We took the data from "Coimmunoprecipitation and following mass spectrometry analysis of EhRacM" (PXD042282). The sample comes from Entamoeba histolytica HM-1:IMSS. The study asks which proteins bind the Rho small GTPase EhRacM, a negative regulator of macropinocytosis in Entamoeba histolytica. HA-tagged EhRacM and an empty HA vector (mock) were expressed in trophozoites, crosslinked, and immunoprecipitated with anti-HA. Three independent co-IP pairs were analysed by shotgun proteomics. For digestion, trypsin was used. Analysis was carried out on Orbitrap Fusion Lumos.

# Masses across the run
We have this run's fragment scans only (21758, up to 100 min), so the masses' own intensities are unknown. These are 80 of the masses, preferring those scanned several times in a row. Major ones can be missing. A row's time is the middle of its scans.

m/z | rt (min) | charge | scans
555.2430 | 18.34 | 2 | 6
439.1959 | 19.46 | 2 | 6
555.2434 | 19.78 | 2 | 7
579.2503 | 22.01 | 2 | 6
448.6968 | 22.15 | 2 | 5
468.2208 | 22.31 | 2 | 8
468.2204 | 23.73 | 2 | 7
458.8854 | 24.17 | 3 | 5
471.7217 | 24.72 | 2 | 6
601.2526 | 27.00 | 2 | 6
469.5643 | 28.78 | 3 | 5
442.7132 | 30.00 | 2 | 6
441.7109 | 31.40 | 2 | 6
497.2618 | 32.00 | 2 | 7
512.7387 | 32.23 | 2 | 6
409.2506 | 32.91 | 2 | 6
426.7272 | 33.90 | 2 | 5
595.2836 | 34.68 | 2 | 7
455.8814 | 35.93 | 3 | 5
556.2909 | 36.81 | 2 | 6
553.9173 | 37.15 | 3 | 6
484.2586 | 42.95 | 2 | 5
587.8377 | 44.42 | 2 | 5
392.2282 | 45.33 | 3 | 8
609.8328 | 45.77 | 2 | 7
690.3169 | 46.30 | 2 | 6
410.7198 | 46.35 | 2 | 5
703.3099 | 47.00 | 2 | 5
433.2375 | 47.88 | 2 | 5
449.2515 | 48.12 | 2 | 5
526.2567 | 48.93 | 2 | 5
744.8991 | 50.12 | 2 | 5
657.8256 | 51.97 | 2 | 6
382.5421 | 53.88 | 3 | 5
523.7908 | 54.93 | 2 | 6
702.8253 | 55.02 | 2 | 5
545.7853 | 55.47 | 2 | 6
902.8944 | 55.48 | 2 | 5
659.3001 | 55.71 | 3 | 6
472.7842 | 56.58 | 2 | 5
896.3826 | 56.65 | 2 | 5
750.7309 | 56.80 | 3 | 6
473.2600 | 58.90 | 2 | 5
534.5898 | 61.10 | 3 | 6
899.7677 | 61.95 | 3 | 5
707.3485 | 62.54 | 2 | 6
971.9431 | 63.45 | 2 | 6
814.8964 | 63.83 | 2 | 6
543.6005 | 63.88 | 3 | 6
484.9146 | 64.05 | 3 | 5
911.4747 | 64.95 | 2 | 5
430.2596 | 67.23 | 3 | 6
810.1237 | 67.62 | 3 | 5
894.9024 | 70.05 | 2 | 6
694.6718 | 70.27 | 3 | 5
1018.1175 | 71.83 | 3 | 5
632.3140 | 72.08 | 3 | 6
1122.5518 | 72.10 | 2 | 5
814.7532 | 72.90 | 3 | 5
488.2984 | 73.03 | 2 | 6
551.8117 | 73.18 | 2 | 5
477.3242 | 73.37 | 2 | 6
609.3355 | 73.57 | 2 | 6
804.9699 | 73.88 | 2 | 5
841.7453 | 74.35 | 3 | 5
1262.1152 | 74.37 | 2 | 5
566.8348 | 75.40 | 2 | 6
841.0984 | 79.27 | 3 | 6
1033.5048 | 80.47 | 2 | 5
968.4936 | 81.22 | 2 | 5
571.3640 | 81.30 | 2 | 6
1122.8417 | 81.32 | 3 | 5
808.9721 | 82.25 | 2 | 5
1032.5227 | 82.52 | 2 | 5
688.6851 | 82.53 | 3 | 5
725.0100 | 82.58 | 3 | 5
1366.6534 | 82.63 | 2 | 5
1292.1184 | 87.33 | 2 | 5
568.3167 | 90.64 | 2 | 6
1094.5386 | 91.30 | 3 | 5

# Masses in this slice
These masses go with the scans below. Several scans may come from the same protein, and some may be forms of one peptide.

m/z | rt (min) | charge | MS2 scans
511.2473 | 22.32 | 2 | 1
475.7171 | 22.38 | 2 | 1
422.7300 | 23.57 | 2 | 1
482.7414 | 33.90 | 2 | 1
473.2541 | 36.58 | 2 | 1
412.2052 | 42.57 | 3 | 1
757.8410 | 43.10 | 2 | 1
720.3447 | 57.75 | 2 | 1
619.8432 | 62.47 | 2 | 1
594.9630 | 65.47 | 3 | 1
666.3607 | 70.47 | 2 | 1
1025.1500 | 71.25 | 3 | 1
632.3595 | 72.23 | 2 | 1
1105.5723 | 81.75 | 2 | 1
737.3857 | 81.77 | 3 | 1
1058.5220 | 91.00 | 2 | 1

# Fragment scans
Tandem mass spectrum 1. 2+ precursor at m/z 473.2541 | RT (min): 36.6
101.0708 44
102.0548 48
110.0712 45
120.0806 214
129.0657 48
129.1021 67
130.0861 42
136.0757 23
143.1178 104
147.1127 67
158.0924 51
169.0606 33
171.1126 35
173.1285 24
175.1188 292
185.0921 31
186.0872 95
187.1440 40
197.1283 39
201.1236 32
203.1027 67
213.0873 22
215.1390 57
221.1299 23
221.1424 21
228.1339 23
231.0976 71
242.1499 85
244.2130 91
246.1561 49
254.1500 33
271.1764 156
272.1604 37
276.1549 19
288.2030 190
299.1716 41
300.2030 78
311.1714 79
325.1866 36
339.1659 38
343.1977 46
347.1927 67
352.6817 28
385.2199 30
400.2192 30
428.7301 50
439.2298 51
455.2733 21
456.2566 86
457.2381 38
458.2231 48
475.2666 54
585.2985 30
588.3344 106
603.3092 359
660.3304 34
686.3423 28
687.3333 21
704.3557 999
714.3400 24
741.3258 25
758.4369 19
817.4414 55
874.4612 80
Leading candidate: AGITEGEIR - confident, 99%
Fragment ions:
101.0708,a2
102.0548,immonium E
129.0657,b2
143.1178,int GI-CO
158.0924,y1-NH3
171.1126,int GI
175.1188,y1
187.1440,int IT-CO
197.1283,int IT-H2O
203.1027,int TE-CO
213.0873,int TE-H2O
215.1390,int IT
231.0976,int TE
242.1499,b3
254.1500,int GIT-H2O
271.1764,y2-NH3
272.1604,int GIT
288.2030,y2
325.1866,b4-H2O
343.1977,b4
352.6817,y6 2+
400.2192,y3-NH3
428.7301,y8-H2O 2+
456.2566,y4-H2O
457.2381,y4-NH3
585.2985,y5-H2O
603.3092,y5
686.3423,y6-H2O
687.3333,y6-NH3
704.3557,y6
817.4414,y7
874.4612,y8

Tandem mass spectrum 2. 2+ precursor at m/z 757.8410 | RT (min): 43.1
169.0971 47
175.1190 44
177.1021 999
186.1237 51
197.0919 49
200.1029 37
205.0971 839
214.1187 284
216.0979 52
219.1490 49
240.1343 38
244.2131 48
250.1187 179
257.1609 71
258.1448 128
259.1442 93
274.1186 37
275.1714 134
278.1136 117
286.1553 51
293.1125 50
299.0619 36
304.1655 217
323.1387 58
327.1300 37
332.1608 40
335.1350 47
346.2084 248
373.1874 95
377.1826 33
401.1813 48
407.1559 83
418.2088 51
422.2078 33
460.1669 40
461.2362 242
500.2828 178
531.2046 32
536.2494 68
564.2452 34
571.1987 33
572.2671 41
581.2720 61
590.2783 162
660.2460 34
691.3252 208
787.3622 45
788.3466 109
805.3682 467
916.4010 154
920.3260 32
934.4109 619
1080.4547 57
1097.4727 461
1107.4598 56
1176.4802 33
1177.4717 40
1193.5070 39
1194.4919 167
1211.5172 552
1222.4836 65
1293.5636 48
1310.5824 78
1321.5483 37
Leading candidate: GFVNYENTEDAQK - confident, 99%
Fragment ions:
177.1021,a2
186.1237,int VN-CO
200.1029,int AQ
205.0971,b2
214.1187,int VN
216.0979,int NT
250.1187,int NY-CO
257.1609,y2-H2O
258.1448,y2-NH3
275.1714,y2
278.1136,int NY
286.1553,b3-H2O
293.1125,int YE
304.1655,b3
346.2084,y3
377.1826,int VNY
401.1813,b4-NH3
407.1559,int NYE
418.2088,b4
460.1669,int NTED
461.2362,y4
564.2452,b5-NH3
572.2671,y5-H2O
581.2720,b5
590.2783,y5
691.3252,y6
787.3622,y7-H2O
788.3466,y7-NH3
805.3682,y7
916.4010,y8-H2O
934.4109,y8
1080.4547,y9-NH3
1097.4727,y9
1193.5070,y10-H2O
1194.4919,y10-NH3
1211.5172,y10
1293.5636,y11-NH3
1310.5824,y11

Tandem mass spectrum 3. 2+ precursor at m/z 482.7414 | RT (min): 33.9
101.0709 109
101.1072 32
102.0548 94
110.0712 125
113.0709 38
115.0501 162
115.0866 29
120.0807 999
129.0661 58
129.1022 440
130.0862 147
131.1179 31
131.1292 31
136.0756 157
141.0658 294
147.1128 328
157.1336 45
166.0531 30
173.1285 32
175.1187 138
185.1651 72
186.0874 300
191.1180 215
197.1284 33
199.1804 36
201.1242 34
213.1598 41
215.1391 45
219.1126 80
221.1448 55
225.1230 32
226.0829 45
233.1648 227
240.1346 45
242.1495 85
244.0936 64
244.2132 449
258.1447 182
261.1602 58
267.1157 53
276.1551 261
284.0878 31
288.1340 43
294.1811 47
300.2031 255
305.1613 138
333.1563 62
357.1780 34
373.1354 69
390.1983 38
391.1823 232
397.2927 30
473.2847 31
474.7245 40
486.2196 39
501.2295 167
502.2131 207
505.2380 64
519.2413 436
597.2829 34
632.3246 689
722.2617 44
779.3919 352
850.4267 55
Leading candidate: GGAFIQDEK - confident, 99%
Fragment ions:
101.0709,immonium Q
101.1072,immonium K
102.0548,immonium E
115.0501,b2
120.0807,immonium F
129.0661,int GA
129.1022,y1-H2O
130.0862,y1-NH3
147.1128,y1
186.0874,b3
191.1180,int AF-CO
219.1126,int AF
233.1648,int FI-CO
242.1495,int IQ
244.0936,int QD
258.1447,y2-H2O
261.1602,int FI
276.1551,y2
305.1613,a4
333.1563,b4
357.1780,int IQD
373.1354,int QDE
390.1983,y6 2+
391.1823,y3
486.2196,int IQDE
501.2295,y4-H2O
502.2131,y4-NH3
519.2413,y4
632.3246,y5
779.3919,y6
850.4267,y7

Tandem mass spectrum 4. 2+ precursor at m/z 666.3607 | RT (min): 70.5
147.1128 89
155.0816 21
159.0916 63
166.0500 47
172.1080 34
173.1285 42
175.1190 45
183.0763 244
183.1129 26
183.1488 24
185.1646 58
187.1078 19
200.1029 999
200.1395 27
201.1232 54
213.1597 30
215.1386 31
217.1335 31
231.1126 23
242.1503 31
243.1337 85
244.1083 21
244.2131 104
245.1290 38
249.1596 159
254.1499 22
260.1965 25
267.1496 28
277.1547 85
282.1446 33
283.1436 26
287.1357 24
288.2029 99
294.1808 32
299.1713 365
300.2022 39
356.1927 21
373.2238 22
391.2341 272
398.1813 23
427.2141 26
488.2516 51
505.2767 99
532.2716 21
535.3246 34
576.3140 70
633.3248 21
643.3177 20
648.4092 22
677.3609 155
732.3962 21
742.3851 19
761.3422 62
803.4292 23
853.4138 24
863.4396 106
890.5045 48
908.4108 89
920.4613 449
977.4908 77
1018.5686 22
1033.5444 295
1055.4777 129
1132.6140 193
Leading candidate: AQVLGWTANPFK - confident, 99%
Fragment ions:
147.1128,y1
159.0916,immonium W
172.1080,a2
183.0763,b2-NH3
185.1646,int VL-CO
200.1029,b2
213.1597,int VL
217.1335,int PF-CO
244.1083,int GW
245.1290,int PF
277.1547,y2-NH3
282.1446,b3-NH3
287.1357,int TAN
294.1808,y2
299.1713,b3
373.2238,y3-H2O
391.2341,y3
488.2516,y4-NH3
505.2767,y4
576.3140,y5
677.3609,y6
863.4396,y7
920.4613,y8
1033.5444,y9
1132.6140,y10

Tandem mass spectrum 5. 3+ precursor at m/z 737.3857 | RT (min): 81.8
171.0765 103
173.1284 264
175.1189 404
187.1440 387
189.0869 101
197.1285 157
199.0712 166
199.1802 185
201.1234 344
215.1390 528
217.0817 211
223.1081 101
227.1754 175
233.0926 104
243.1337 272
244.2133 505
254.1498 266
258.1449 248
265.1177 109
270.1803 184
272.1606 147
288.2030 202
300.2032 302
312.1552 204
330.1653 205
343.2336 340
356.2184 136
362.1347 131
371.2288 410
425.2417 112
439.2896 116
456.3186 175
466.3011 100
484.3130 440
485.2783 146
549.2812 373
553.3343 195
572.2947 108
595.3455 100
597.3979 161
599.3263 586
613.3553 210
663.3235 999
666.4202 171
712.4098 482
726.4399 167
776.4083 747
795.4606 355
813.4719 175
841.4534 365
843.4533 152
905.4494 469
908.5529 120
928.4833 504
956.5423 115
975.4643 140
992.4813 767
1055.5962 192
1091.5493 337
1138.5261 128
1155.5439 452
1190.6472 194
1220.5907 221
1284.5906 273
Leading candidate: ITGVLLESIEYSELNNM[Oxidation]LR - confident, 99%
Fragment ions:
173.1284,int SI-CO
175.1189,y1
187.1440,a2
189.0869,int ES-CO
197.1285,b2-H2O
199.0712,int ES-H2O
199.1802,int LL-CO
201.1234,int SI
215.1390,b2
217.0817,int ES
227.1754,int LL
243.1337,int LE
254.1498,b3-H2O
258.1449,int TGV
270.1803,int GVL
272.1606,b3
288.2030,y2
312.1552,int LES-H2O
330.1653,int LES
343.2336,a4
356.2184,int LLE
371.2288,b4
456.3186,a5
466.3011,b5-H2O
484.3130,b5
549.2812,y4
597.3979,b6
599.3263,y5-CH4SO
663.3235,y5
712.4098,y6-CH4SO
726.4399,b7
776.4083,y6
795.4606,b8-H2O
813.4719,b8
841.4534,y7-CH4SO
905.4494,y7
908.5529,b9-H2O
928.4833,y8-CH4SO
975.4643,y8-NH3
992.4813,y8
1055.5962,b10
1091.5493,y9-CH4SO
1138.5261,y9-NH3
1155.5439,y9
1220.5907,y10-CH4SO
1284.5906,y10

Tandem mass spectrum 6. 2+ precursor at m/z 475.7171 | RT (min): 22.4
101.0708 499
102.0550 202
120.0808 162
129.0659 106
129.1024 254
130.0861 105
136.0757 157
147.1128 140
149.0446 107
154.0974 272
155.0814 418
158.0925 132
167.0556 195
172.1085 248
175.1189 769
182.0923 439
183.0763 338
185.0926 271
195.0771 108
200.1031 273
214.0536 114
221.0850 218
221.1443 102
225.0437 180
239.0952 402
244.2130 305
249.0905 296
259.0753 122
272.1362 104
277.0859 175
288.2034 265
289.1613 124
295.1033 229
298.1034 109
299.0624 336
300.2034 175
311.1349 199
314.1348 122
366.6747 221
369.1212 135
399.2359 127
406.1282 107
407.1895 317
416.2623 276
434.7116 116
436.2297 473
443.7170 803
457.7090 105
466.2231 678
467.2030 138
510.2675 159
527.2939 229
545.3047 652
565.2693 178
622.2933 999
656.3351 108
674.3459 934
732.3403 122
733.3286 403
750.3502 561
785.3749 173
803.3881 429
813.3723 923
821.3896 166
Leading candidate: M[Oxidation]EEEQLR - confident, 99%
Fragment ions:
101.0708,immonium Q
102.0550,immonium E
158.0925,y1-NH3
175.1189,y1
249.0905,a2
259.0753,b2-H2O
277.0859,b2
288.2034,y2
399.2359,y3-NH3
406.1282,b3
416.2623,y3
443.7170,p-CH4SO 2+
467.2030,p-NH3 2+
527.2939,y4-H2O
545.3047,y4
656.3351,y5-H2O
674.3459,y5
785.3749,y6-H2O
803.3881,y6

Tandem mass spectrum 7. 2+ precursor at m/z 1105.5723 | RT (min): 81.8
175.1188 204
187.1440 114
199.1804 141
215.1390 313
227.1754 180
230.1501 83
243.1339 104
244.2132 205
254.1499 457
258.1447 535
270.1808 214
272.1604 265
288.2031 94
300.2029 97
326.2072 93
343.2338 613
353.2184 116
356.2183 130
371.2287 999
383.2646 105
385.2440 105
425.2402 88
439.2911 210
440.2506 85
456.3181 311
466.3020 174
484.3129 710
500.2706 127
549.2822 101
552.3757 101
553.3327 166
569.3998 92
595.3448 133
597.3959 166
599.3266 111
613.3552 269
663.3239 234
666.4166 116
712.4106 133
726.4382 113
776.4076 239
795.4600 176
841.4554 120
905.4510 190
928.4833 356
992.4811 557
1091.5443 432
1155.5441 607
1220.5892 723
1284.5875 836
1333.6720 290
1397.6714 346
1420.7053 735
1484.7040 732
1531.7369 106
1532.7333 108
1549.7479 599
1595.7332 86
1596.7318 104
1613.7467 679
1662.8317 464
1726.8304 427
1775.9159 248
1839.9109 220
The same neutral mass as scan 5, at another charge and at about the same time. The peaks in common include scan 5's y2, y4, y5, y6, y7, y8, y9 and y10.
Leading candidate: ITGVLLESIEYSELNNM[Oxidation]LR - confident, 99%
Fragment ions:
175.1188,y1
187.1440,a2
199.1804,int LL-CO
215.1390,b2
227.1754,int LL
243.1339,int LE
254.1499,b3-H2O
258.1447,int TGV
270.1808,int GVL
272.1604,b3
288.2031,y2
343.2338,a4
353.2184,b4-H2O
356.2183,int LLE
371.2287,b4
383.2646,int GVLL
456.3181,a5
466.3020,b5-H2O
484.3129,b5
549.2822,y4
569.3998,a6
597.3959,b6
599.3266,y5-CH4SO
663.3239,y5
712.4106,y6-CH4SO
726.4382,b7
776.4076,y6
795.4600,b8-H2O
841.4554,y7-CH4SO
905.4510,y7
928.4833,y8-CH4SO
992.4811,y8
1091.5443,y9-CH4SO
1155.5441,y9
1220.5892,y10-CH4SO
1284.5875,y10
1333.6720,y11-CH4SO
1397.6714,y11
1420.7053,y12-CH4SO
1484.7040,y12
1549.7479,y13-CH4SO
1595.7332,y13-H2O
1596.7318,y13-NH3
1613.7467,y13
1662.8317,y14-CH4SO
1726.8304,y14
1775.9159,b16
1839.9109,y15

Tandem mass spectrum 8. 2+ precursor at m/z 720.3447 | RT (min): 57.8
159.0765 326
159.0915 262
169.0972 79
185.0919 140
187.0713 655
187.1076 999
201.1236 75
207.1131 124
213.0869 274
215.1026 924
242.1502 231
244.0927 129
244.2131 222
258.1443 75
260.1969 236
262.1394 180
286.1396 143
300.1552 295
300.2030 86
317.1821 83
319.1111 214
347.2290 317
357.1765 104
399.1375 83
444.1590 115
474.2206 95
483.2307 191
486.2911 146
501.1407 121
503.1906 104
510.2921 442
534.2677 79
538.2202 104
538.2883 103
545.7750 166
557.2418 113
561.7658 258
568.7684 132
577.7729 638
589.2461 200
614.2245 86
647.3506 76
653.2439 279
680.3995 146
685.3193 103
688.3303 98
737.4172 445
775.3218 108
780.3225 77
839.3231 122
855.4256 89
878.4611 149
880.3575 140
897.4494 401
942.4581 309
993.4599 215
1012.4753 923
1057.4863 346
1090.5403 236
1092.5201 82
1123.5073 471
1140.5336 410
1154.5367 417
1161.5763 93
Leading candidate: DALQDC[Carbamidomethyl]GGIYSIK - confident, 99%
Fragment ions:
159.0765,a2
187.0713,b2
260.1969,y2
300.1552,b3
347.2290,y3
357.1765,int LQD
510.2921,y4
561.7658,y10-H2O 2+
680.3995,y6
737.4172,y7
897.4494,y8
1012.4753,y9
1123.5073,y10-NH3
1140.5336,y10
Probably co-isolated: DVAPDSGLM[Oxidation]YIDK/2 at m/z 720.34, with b2 215.1026, y2 262.1394, b3 286.1396, y4 538.2883, y5 685.3193, y7 855.4256, y8 942.4581, y9 1057.4863, y10 1154.5367

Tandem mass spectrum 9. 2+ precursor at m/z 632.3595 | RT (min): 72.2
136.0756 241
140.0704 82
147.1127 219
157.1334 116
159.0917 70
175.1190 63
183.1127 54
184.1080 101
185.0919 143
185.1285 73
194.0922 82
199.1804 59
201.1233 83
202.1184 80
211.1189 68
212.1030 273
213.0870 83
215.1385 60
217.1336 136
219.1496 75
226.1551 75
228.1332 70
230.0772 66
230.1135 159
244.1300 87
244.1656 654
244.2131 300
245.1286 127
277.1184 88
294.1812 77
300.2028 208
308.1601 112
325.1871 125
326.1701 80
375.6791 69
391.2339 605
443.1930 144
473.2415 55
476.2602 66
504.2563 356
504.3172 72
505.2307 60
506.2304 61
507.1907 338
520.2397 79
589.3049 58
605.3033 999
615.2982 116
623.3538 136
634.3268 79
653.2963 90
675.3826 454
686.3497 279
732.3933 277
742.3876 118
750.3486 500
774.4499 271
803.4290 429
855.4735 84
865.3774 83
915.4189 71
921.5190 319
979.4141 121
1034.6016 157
Leading candidate: QTIFVGNLPFK - confident, 99%
Fragment ions:
147.1127,y1
202.1184,a2
212.1030,b2-H2O
213.0870,b2-NH3
230.1135,b2
294.1812,y2
325.1871,b3-H2O
326.1701,b3-NH3
391.2339,y3
473.2415,b4-NH3
504.3172,y4
623.3538,p-H2O 2+
675.3826,y6
742.3876,b7-H2O
774.4499,y7
855.4735,b8-H2O
921.5190,y8
1034.6016,y9
Probably co-isolated: KDFELVAINDPFM[Oxidation]DPK/3 at m/z 632.31, with b2 244.1300, y2 244.1656, y4 506.2304, b4 520.2397, y5 653.2963, b6 732.3933, y6 750.3486, b7 803.4290, y7 865.3774, y8 979.4141

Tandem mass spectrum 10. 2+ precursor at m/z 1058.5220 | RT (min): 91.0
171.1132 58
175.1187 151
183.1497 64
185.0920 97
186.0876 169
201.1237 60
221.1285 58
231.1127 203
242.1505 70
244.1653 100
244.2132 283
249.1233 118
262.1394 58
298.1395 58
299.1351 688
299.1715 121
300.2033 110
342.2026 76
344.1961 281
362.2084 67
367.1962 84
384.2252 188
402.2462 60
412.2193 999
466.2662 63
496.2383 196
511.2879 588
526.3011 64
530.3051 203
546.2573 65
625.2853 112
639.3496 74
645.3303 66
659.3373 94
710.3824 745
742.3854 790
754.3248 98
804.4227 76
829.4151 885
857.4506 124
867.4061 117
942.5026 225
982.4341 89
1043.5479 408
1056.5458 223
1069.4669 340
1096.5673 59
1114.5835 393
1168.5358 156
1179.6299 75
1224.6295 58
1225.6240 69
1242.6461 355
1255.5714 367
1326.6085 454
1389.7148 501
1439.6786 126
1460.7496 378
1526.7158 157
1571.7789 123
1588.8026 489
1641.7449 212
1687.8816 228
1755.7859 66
Leading candidate: FTLLDSLASVSDLEESFDK - confident, 99%
Fragment ions:
221.1285,a2
231.1127,b2-H2O
249.1233,b2
262.1394,y2
342.2026,int LLD
344.1961,b3-H2O
362.2084,b3
496.2383,y4
625.2853,y5
659.3373,b6-H2O
754.3248,y6
867.4061,y7
982.4341,y8
1069.4669,y9
1168.5358,y10
1255.5714,y11
1326.6085,y12
1439.6786,y13
1526.7158,y14
1641.7449,y15

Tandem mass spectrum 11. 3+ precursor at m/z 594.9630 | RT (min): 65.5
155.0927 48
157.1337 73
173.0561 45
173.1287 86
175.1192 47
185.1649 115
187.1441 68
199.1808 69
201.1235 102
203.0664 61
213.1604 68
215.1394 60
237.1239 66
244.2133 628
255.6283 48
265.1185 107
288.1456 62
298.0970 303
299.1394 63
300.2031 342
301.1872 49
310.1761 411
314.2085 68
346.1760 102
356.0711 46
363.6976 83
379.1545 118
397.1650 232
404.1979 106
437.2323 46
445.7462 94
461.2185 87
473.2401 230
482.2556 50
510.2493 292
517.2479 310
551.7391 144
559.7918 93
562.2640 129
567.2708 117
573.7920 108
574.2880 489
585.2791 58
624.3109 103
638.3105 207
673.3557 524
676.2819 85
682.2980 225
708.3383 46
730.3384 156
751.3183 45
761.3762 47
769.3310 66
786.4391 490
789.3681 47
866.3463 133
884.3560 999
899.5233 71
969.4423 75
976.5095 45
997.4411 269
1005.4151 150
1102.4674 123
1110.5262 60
Leading candidate: HC[Carbamidomethyl]VLGDSDILVTYYK - confident, 99%
Fragment ions:
173.0561,int GD
173.1287,int VT-CO
185.1649,int VL-CO
201.1235,int VT
203.0664,int DS
213.1604,int VL
237.1239,y3 2+
255.6283,b4 2+
265.1185,int TY
298.0970,b2
310.1761,y2
314.2085,int LVT
379.1545,b3-H2O
397.1650,b3
473.2401,y3
482.2556,a4
510.2493,b4
567.2708,b5
574.2880,y4
673.3557,y5
682.2980,b6
751.3183,b7-H2O
769.3310,b7
786.4391,y6
866.3463,b8-H2O
884.3560,b8
899.5233,y7
969.4423,a9
997.4411,b9
1110.5262,b10

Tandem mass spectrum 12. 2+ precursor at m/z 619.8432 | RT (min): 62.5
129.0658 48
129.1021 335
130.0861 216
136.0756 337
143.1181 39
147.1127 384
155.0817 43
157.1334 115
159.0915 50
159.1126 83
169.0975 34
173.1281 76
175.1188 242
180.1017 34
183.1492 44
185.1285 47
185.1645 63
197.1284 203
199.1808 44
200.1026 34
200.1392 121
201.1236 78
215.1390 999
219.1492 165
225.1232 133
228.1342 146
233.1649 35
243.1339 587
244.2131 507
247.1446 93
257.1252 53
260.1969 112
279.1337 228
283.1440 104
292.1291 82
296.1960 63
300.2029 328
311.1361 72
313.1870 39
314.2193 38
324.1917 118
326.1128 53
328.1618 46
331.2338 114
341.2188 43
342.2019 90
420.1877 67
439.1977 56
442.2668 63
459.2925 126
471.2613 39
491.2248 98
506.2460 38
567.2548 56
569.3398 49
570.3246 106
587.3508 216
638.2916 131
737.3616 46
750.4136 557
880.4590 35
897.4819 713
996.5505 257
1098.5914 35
Leading candidate: ELVFYQQAIK - confident, 99%
Fragment ions:
129.1021,y1-H2O
130.0861,y1-NH3
136.0756,immonium Y
147.1127,y1
157.1334,int AI-CO
185.1285,int AI
200.1026,int QA
215.1390,a2
219.1492,int VF-CO
225.1232,b2-H2O
243.1339,b2
247.1446,int VF
257.1252,int QQ
260.1969,y2
283.1440,int FY-CO
292.1291,int YQ
311.1361,int FY
313.1870,int QAI
324.1917,b3-H2O
328.1618,int QQA
331.2338,y3
342.2019,b3
420.1877,int YQQ
439.1977,int FYQ
442.2668,y4-NH3
459.2925,y4
471.2613,b4-H2O
491.2248,int YQQA
567.2548,int FYQQ
570.3246,y5-NH3
587.3508,y5
750.4136,y6
880.4590,y7-NH3
897.4819,y7
996.5505,y8

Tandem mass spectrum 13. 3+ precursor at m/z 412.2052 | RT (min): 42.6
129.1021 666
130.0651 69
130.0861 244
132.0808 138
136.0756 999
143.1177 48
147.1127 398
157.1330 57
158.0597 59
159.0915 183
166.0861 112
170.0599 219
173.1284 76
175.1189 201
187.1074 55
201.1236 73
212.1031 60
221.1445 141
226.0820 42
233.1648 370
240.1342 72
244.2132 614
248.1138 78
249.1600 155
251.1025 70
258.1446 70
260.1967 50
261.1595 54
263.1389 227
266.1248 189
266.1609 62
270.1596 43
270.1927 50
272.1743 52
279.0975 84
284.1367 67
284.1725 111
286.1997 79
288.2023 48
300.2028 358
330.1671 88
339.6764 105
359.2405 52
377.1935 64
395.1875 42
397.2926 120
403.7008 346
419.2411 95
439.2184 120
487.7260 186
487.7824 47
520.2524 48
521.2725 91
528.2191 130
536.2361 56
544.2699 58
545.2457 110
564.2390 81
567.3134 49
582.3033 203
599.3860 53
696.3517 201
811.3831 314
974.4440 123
Leading candidate: FLYDEKYEK - confident, 99%
Fragment ions:
129.1021,y1-H2O
130.0861,y1-NH3
136.0756,immonium Y
147.1127,y1
233.1648,a2
258.1446,y2-H2O
261.1595,b2
339.6764,y5-H2O 2+
439.2184,y3
487.7260,y7 2+
536.2361,b8-NH3 2+
544.2699,y8 2+
567.3134,y4
696.3517,y5
811.3831,y6
974.4440,y7

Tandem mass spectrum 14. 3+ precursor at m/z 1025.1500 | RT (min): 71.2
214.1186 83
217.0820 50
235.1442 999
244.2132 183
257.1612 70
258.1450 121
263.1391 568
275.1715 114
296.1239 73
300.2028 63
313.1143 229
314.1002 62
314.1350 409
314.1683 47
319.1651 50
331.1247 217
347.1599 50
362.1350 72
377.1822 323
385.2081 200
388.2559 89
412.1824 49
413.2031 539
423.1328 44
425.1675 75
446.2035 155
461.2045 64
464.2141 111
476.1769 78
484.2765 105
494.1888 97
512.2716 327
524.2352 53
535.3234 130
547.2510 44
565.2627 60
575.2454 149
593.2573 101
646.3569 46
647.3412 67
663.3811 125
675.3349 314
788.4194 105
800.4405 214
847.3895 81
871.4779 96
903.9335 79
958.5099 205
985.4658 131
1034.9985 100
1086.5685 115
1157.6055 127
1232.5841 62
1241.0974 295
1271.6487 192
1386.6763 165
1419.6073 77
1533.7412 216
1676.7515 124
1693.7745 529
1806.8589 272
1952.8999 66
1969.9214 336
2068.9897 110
Leading candidate: YVNSEPTDVVYIC[Carbamidomethyl]FDNAQSAHQFIQK - confident, 99%
Fragment ions:
214.1186,int VN
217.0820,int SE
235.1442,a2
257.1612,y2-H2O
258.1450,y2-NH3
263.1391,b2
275.1715,y2
296.1239,int SEP-H2O
313.1143,int NSE-H2O
314.1350,int SEP
314.1683,int DVV
331.1247,int NSE
377.1822,b3
388.2559,y3
413.2031,int PTDV
423.1328,int C[Carbamidomethyl]FD
446.2035,b4-H2O
464.2141,b4
512.2716,int PTDVV
535.3234,y4
565.2627,a5
575.2454,b5-H2O
593.2573,b5
646.3569,y5-NH3
663.3811,y5
675.3349,int PTDVVY
800.4405,y6
847.3895,y14 2+
871.4779,y7
903.9335,y15 2+
958.5099,y8
985.4658,y16 2+
1034.9985,y17 2+
1086.5685,y9
1157.6055,y10
1232.5841,y21-NH3 2+
1241.0974,y21 2+
1271.6487,y11
1386.6763,y12
1533.7412,y13
1676.7515,y14-NH3
1693.7745,y14
1806.8589,y15
1952.8999,y16-NH3
1969.9214,y16
2068.9897,y17

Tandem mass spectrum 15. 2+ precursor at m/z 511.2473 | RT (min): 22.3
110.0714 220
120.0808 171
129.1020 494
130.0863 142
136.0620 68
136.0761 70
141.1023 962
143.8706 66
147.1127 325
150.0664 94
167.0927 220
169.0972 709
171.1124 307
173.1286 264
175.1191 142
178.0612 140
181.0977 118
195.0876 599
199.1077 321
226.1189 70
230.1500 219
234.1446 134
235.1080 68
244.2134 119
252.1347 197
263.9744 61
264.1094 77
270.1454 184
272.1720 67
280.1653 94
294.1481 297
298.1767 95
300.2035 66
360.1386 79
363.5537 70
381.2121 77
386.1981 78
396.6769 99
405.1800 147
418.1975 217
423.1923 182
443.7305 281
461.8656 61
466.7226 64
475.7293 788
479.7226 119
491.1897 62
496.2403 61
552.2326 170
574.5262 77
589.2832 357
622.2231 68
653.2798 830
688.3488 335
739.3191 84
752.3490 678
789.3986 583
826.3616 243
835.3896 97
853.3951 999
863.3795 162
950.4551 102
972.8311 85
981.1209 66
Leading candidate: APTVTEEM[Oxidation]K - confident, 99%
Fragment ions:
129.1020,y1-H2O
130.0863,y1-NH3
141.1023,a2
147.1127,y1
169.0972,b2
171.1124,int PT-CO
181.0977,int PT-H2O
199.1077,int PT
230.1500,y2-CH4SO
252.1347,b3-H2O
270.1454,b3
280.1653,int PTV-H2O
294.1481,y2
298.1767,int PTV
360.1386,int TEE
405.1800,y3-H2O
418.1975,y7-H2O 2+
423.1923,y3
443.7305,y8-CH4SO 2+
466.7226,y8-H2O 2+
475.7293,y8 2+
552.2326,y4
589.2832,y5-CH4SO
653.2798,y5
688.3488,y6-CH4SO
752.3490,y6
789.3986,y7-CH4SO
835.3896,y7-H2O
853.3951,y7
950.4551,y8

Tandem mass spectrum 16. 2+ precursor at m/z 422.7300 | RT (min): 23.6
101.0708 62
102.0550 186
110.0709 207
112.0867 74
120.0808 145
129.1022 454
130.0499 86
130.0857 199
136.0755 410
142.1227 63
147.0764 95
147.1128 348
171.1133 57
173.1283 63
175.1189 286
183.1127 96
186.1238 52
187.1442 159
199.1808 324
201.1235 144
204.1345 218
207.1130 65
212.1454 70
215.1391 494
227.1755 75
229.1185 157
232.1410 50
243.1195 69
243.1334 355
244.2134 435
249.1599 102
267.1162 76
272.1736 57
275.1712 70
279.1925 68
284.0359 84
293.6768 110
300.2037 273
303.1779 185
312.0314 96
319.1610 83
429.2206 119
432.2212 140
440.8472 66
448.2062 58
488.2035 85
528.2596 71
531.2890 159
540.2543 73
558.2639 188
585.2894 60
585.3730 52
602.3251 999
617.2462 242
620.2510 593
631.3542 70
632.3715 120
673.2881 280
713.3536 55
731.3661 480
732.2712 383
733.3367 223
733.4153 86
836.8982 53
Leading candidate: IEAVEQR - confident, 99%
Fragment ions:
101.0708,immonium Q
102.0550,immonium E
112.0867,immonium R-NH3
175.1189,y1
215.1391,a2
243.1334,b2
303.1779,y2
432.2212,y3
531.2890,y4
602.3251,y5
713.3536,y6-H2O
731.3661,y6

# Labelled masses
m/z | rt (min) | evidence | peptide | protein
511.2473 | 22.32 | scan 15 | APTVTEEM[Oxidation]K | Polyadenylate-binding protein, putative (C4LWS1)
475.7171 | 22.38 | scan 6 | M[Oxidation]EEEQLR | RNA recognition motif domain containing protein (C4LZD4)
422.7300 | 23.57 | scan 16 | IEAVEQR | rRNA processing protein, putative (B1N2M7)
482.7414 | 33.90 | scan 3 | GGAFIQDEK | RNA recognition motif domain containing protein (C4LZD4)
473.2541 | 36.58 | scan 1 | AGITEGEIR | Polyadenylate-binding protein, putative (C4LWS1)
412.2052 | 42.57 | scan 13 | FLYDEKYEK | Polyadenylate-binding protein, putative (C4LWS1)
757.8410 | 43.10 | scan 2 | GFVNYENTEDAQK | Polyadenylate-binding protein, putative (C4LWS1)
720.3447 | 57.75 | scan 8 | DALQDC[Carbamidomethyl]GGIYSIK | Polyadenylate-binding protein, putative (C4LWS1)
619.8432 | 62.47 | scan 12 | ELVFYQQAIK | rRNA processing protein, putative (B1N2M7)
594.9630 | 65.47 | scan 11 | HC[Carbamidomethyl]VLGDSDILVTYYK | Polyadenylate-binding protein, putative (C4LWS1)
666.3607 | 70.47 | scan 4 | AQVLGWTANPFK | Polyadenylate-binding protein, putative (C4LWS1)
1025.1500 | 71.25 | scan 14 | YVNSEPTDVVYIC[Carbamidomethyl]FDNAQSAHQFIQK | Polyadenylate-binding protein, putative (C4LWS1)
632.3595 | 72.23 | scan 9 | QTIFVGNLPFK | RNA recognition motif domain containing protein (C4LZD4)
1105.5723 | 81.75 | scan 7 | ITGVLLESIEYSELNNM[Oxidation]LR | Polyadenylate-binding protein, putative (C4LWS1)
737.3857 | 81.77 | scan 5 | ITGVLLESIEYSELNNM[Oxidation]LR | Polyadenylate-binding protein, putative (C4LWS1)
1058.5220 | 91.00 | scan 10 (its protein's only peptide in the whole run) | FTLLDSLASVSDLEESFDK | Uncharacterized protein (B1N4F3) (rests on one peptide)

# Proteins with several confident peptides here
- Scans 1, 2, 4, 5, 7, 8, 11, 13, 14 and 15: 9 peptides of Polyadenylate-binding protein, putative (EHI_198750, C4LWS1). These scans cover residues 231-239, 242-254, 261-275, 311-332, 335-372, 451-459 and 484-502 of its 524 residues.
- Scans 3, 6 and 9: 3 peptides of RNA recognition motif domain containing protein (EHI_137710, C4LZD4). These scans cover residues 210-218 and 282-299 of its 414 residues.
- Scans 12 and 16: 2 peptides of rRNA processing protein, putative (EHI_055830, B1N2M7). These scans cover residues 61-70 and 117-123 of its 208 residues.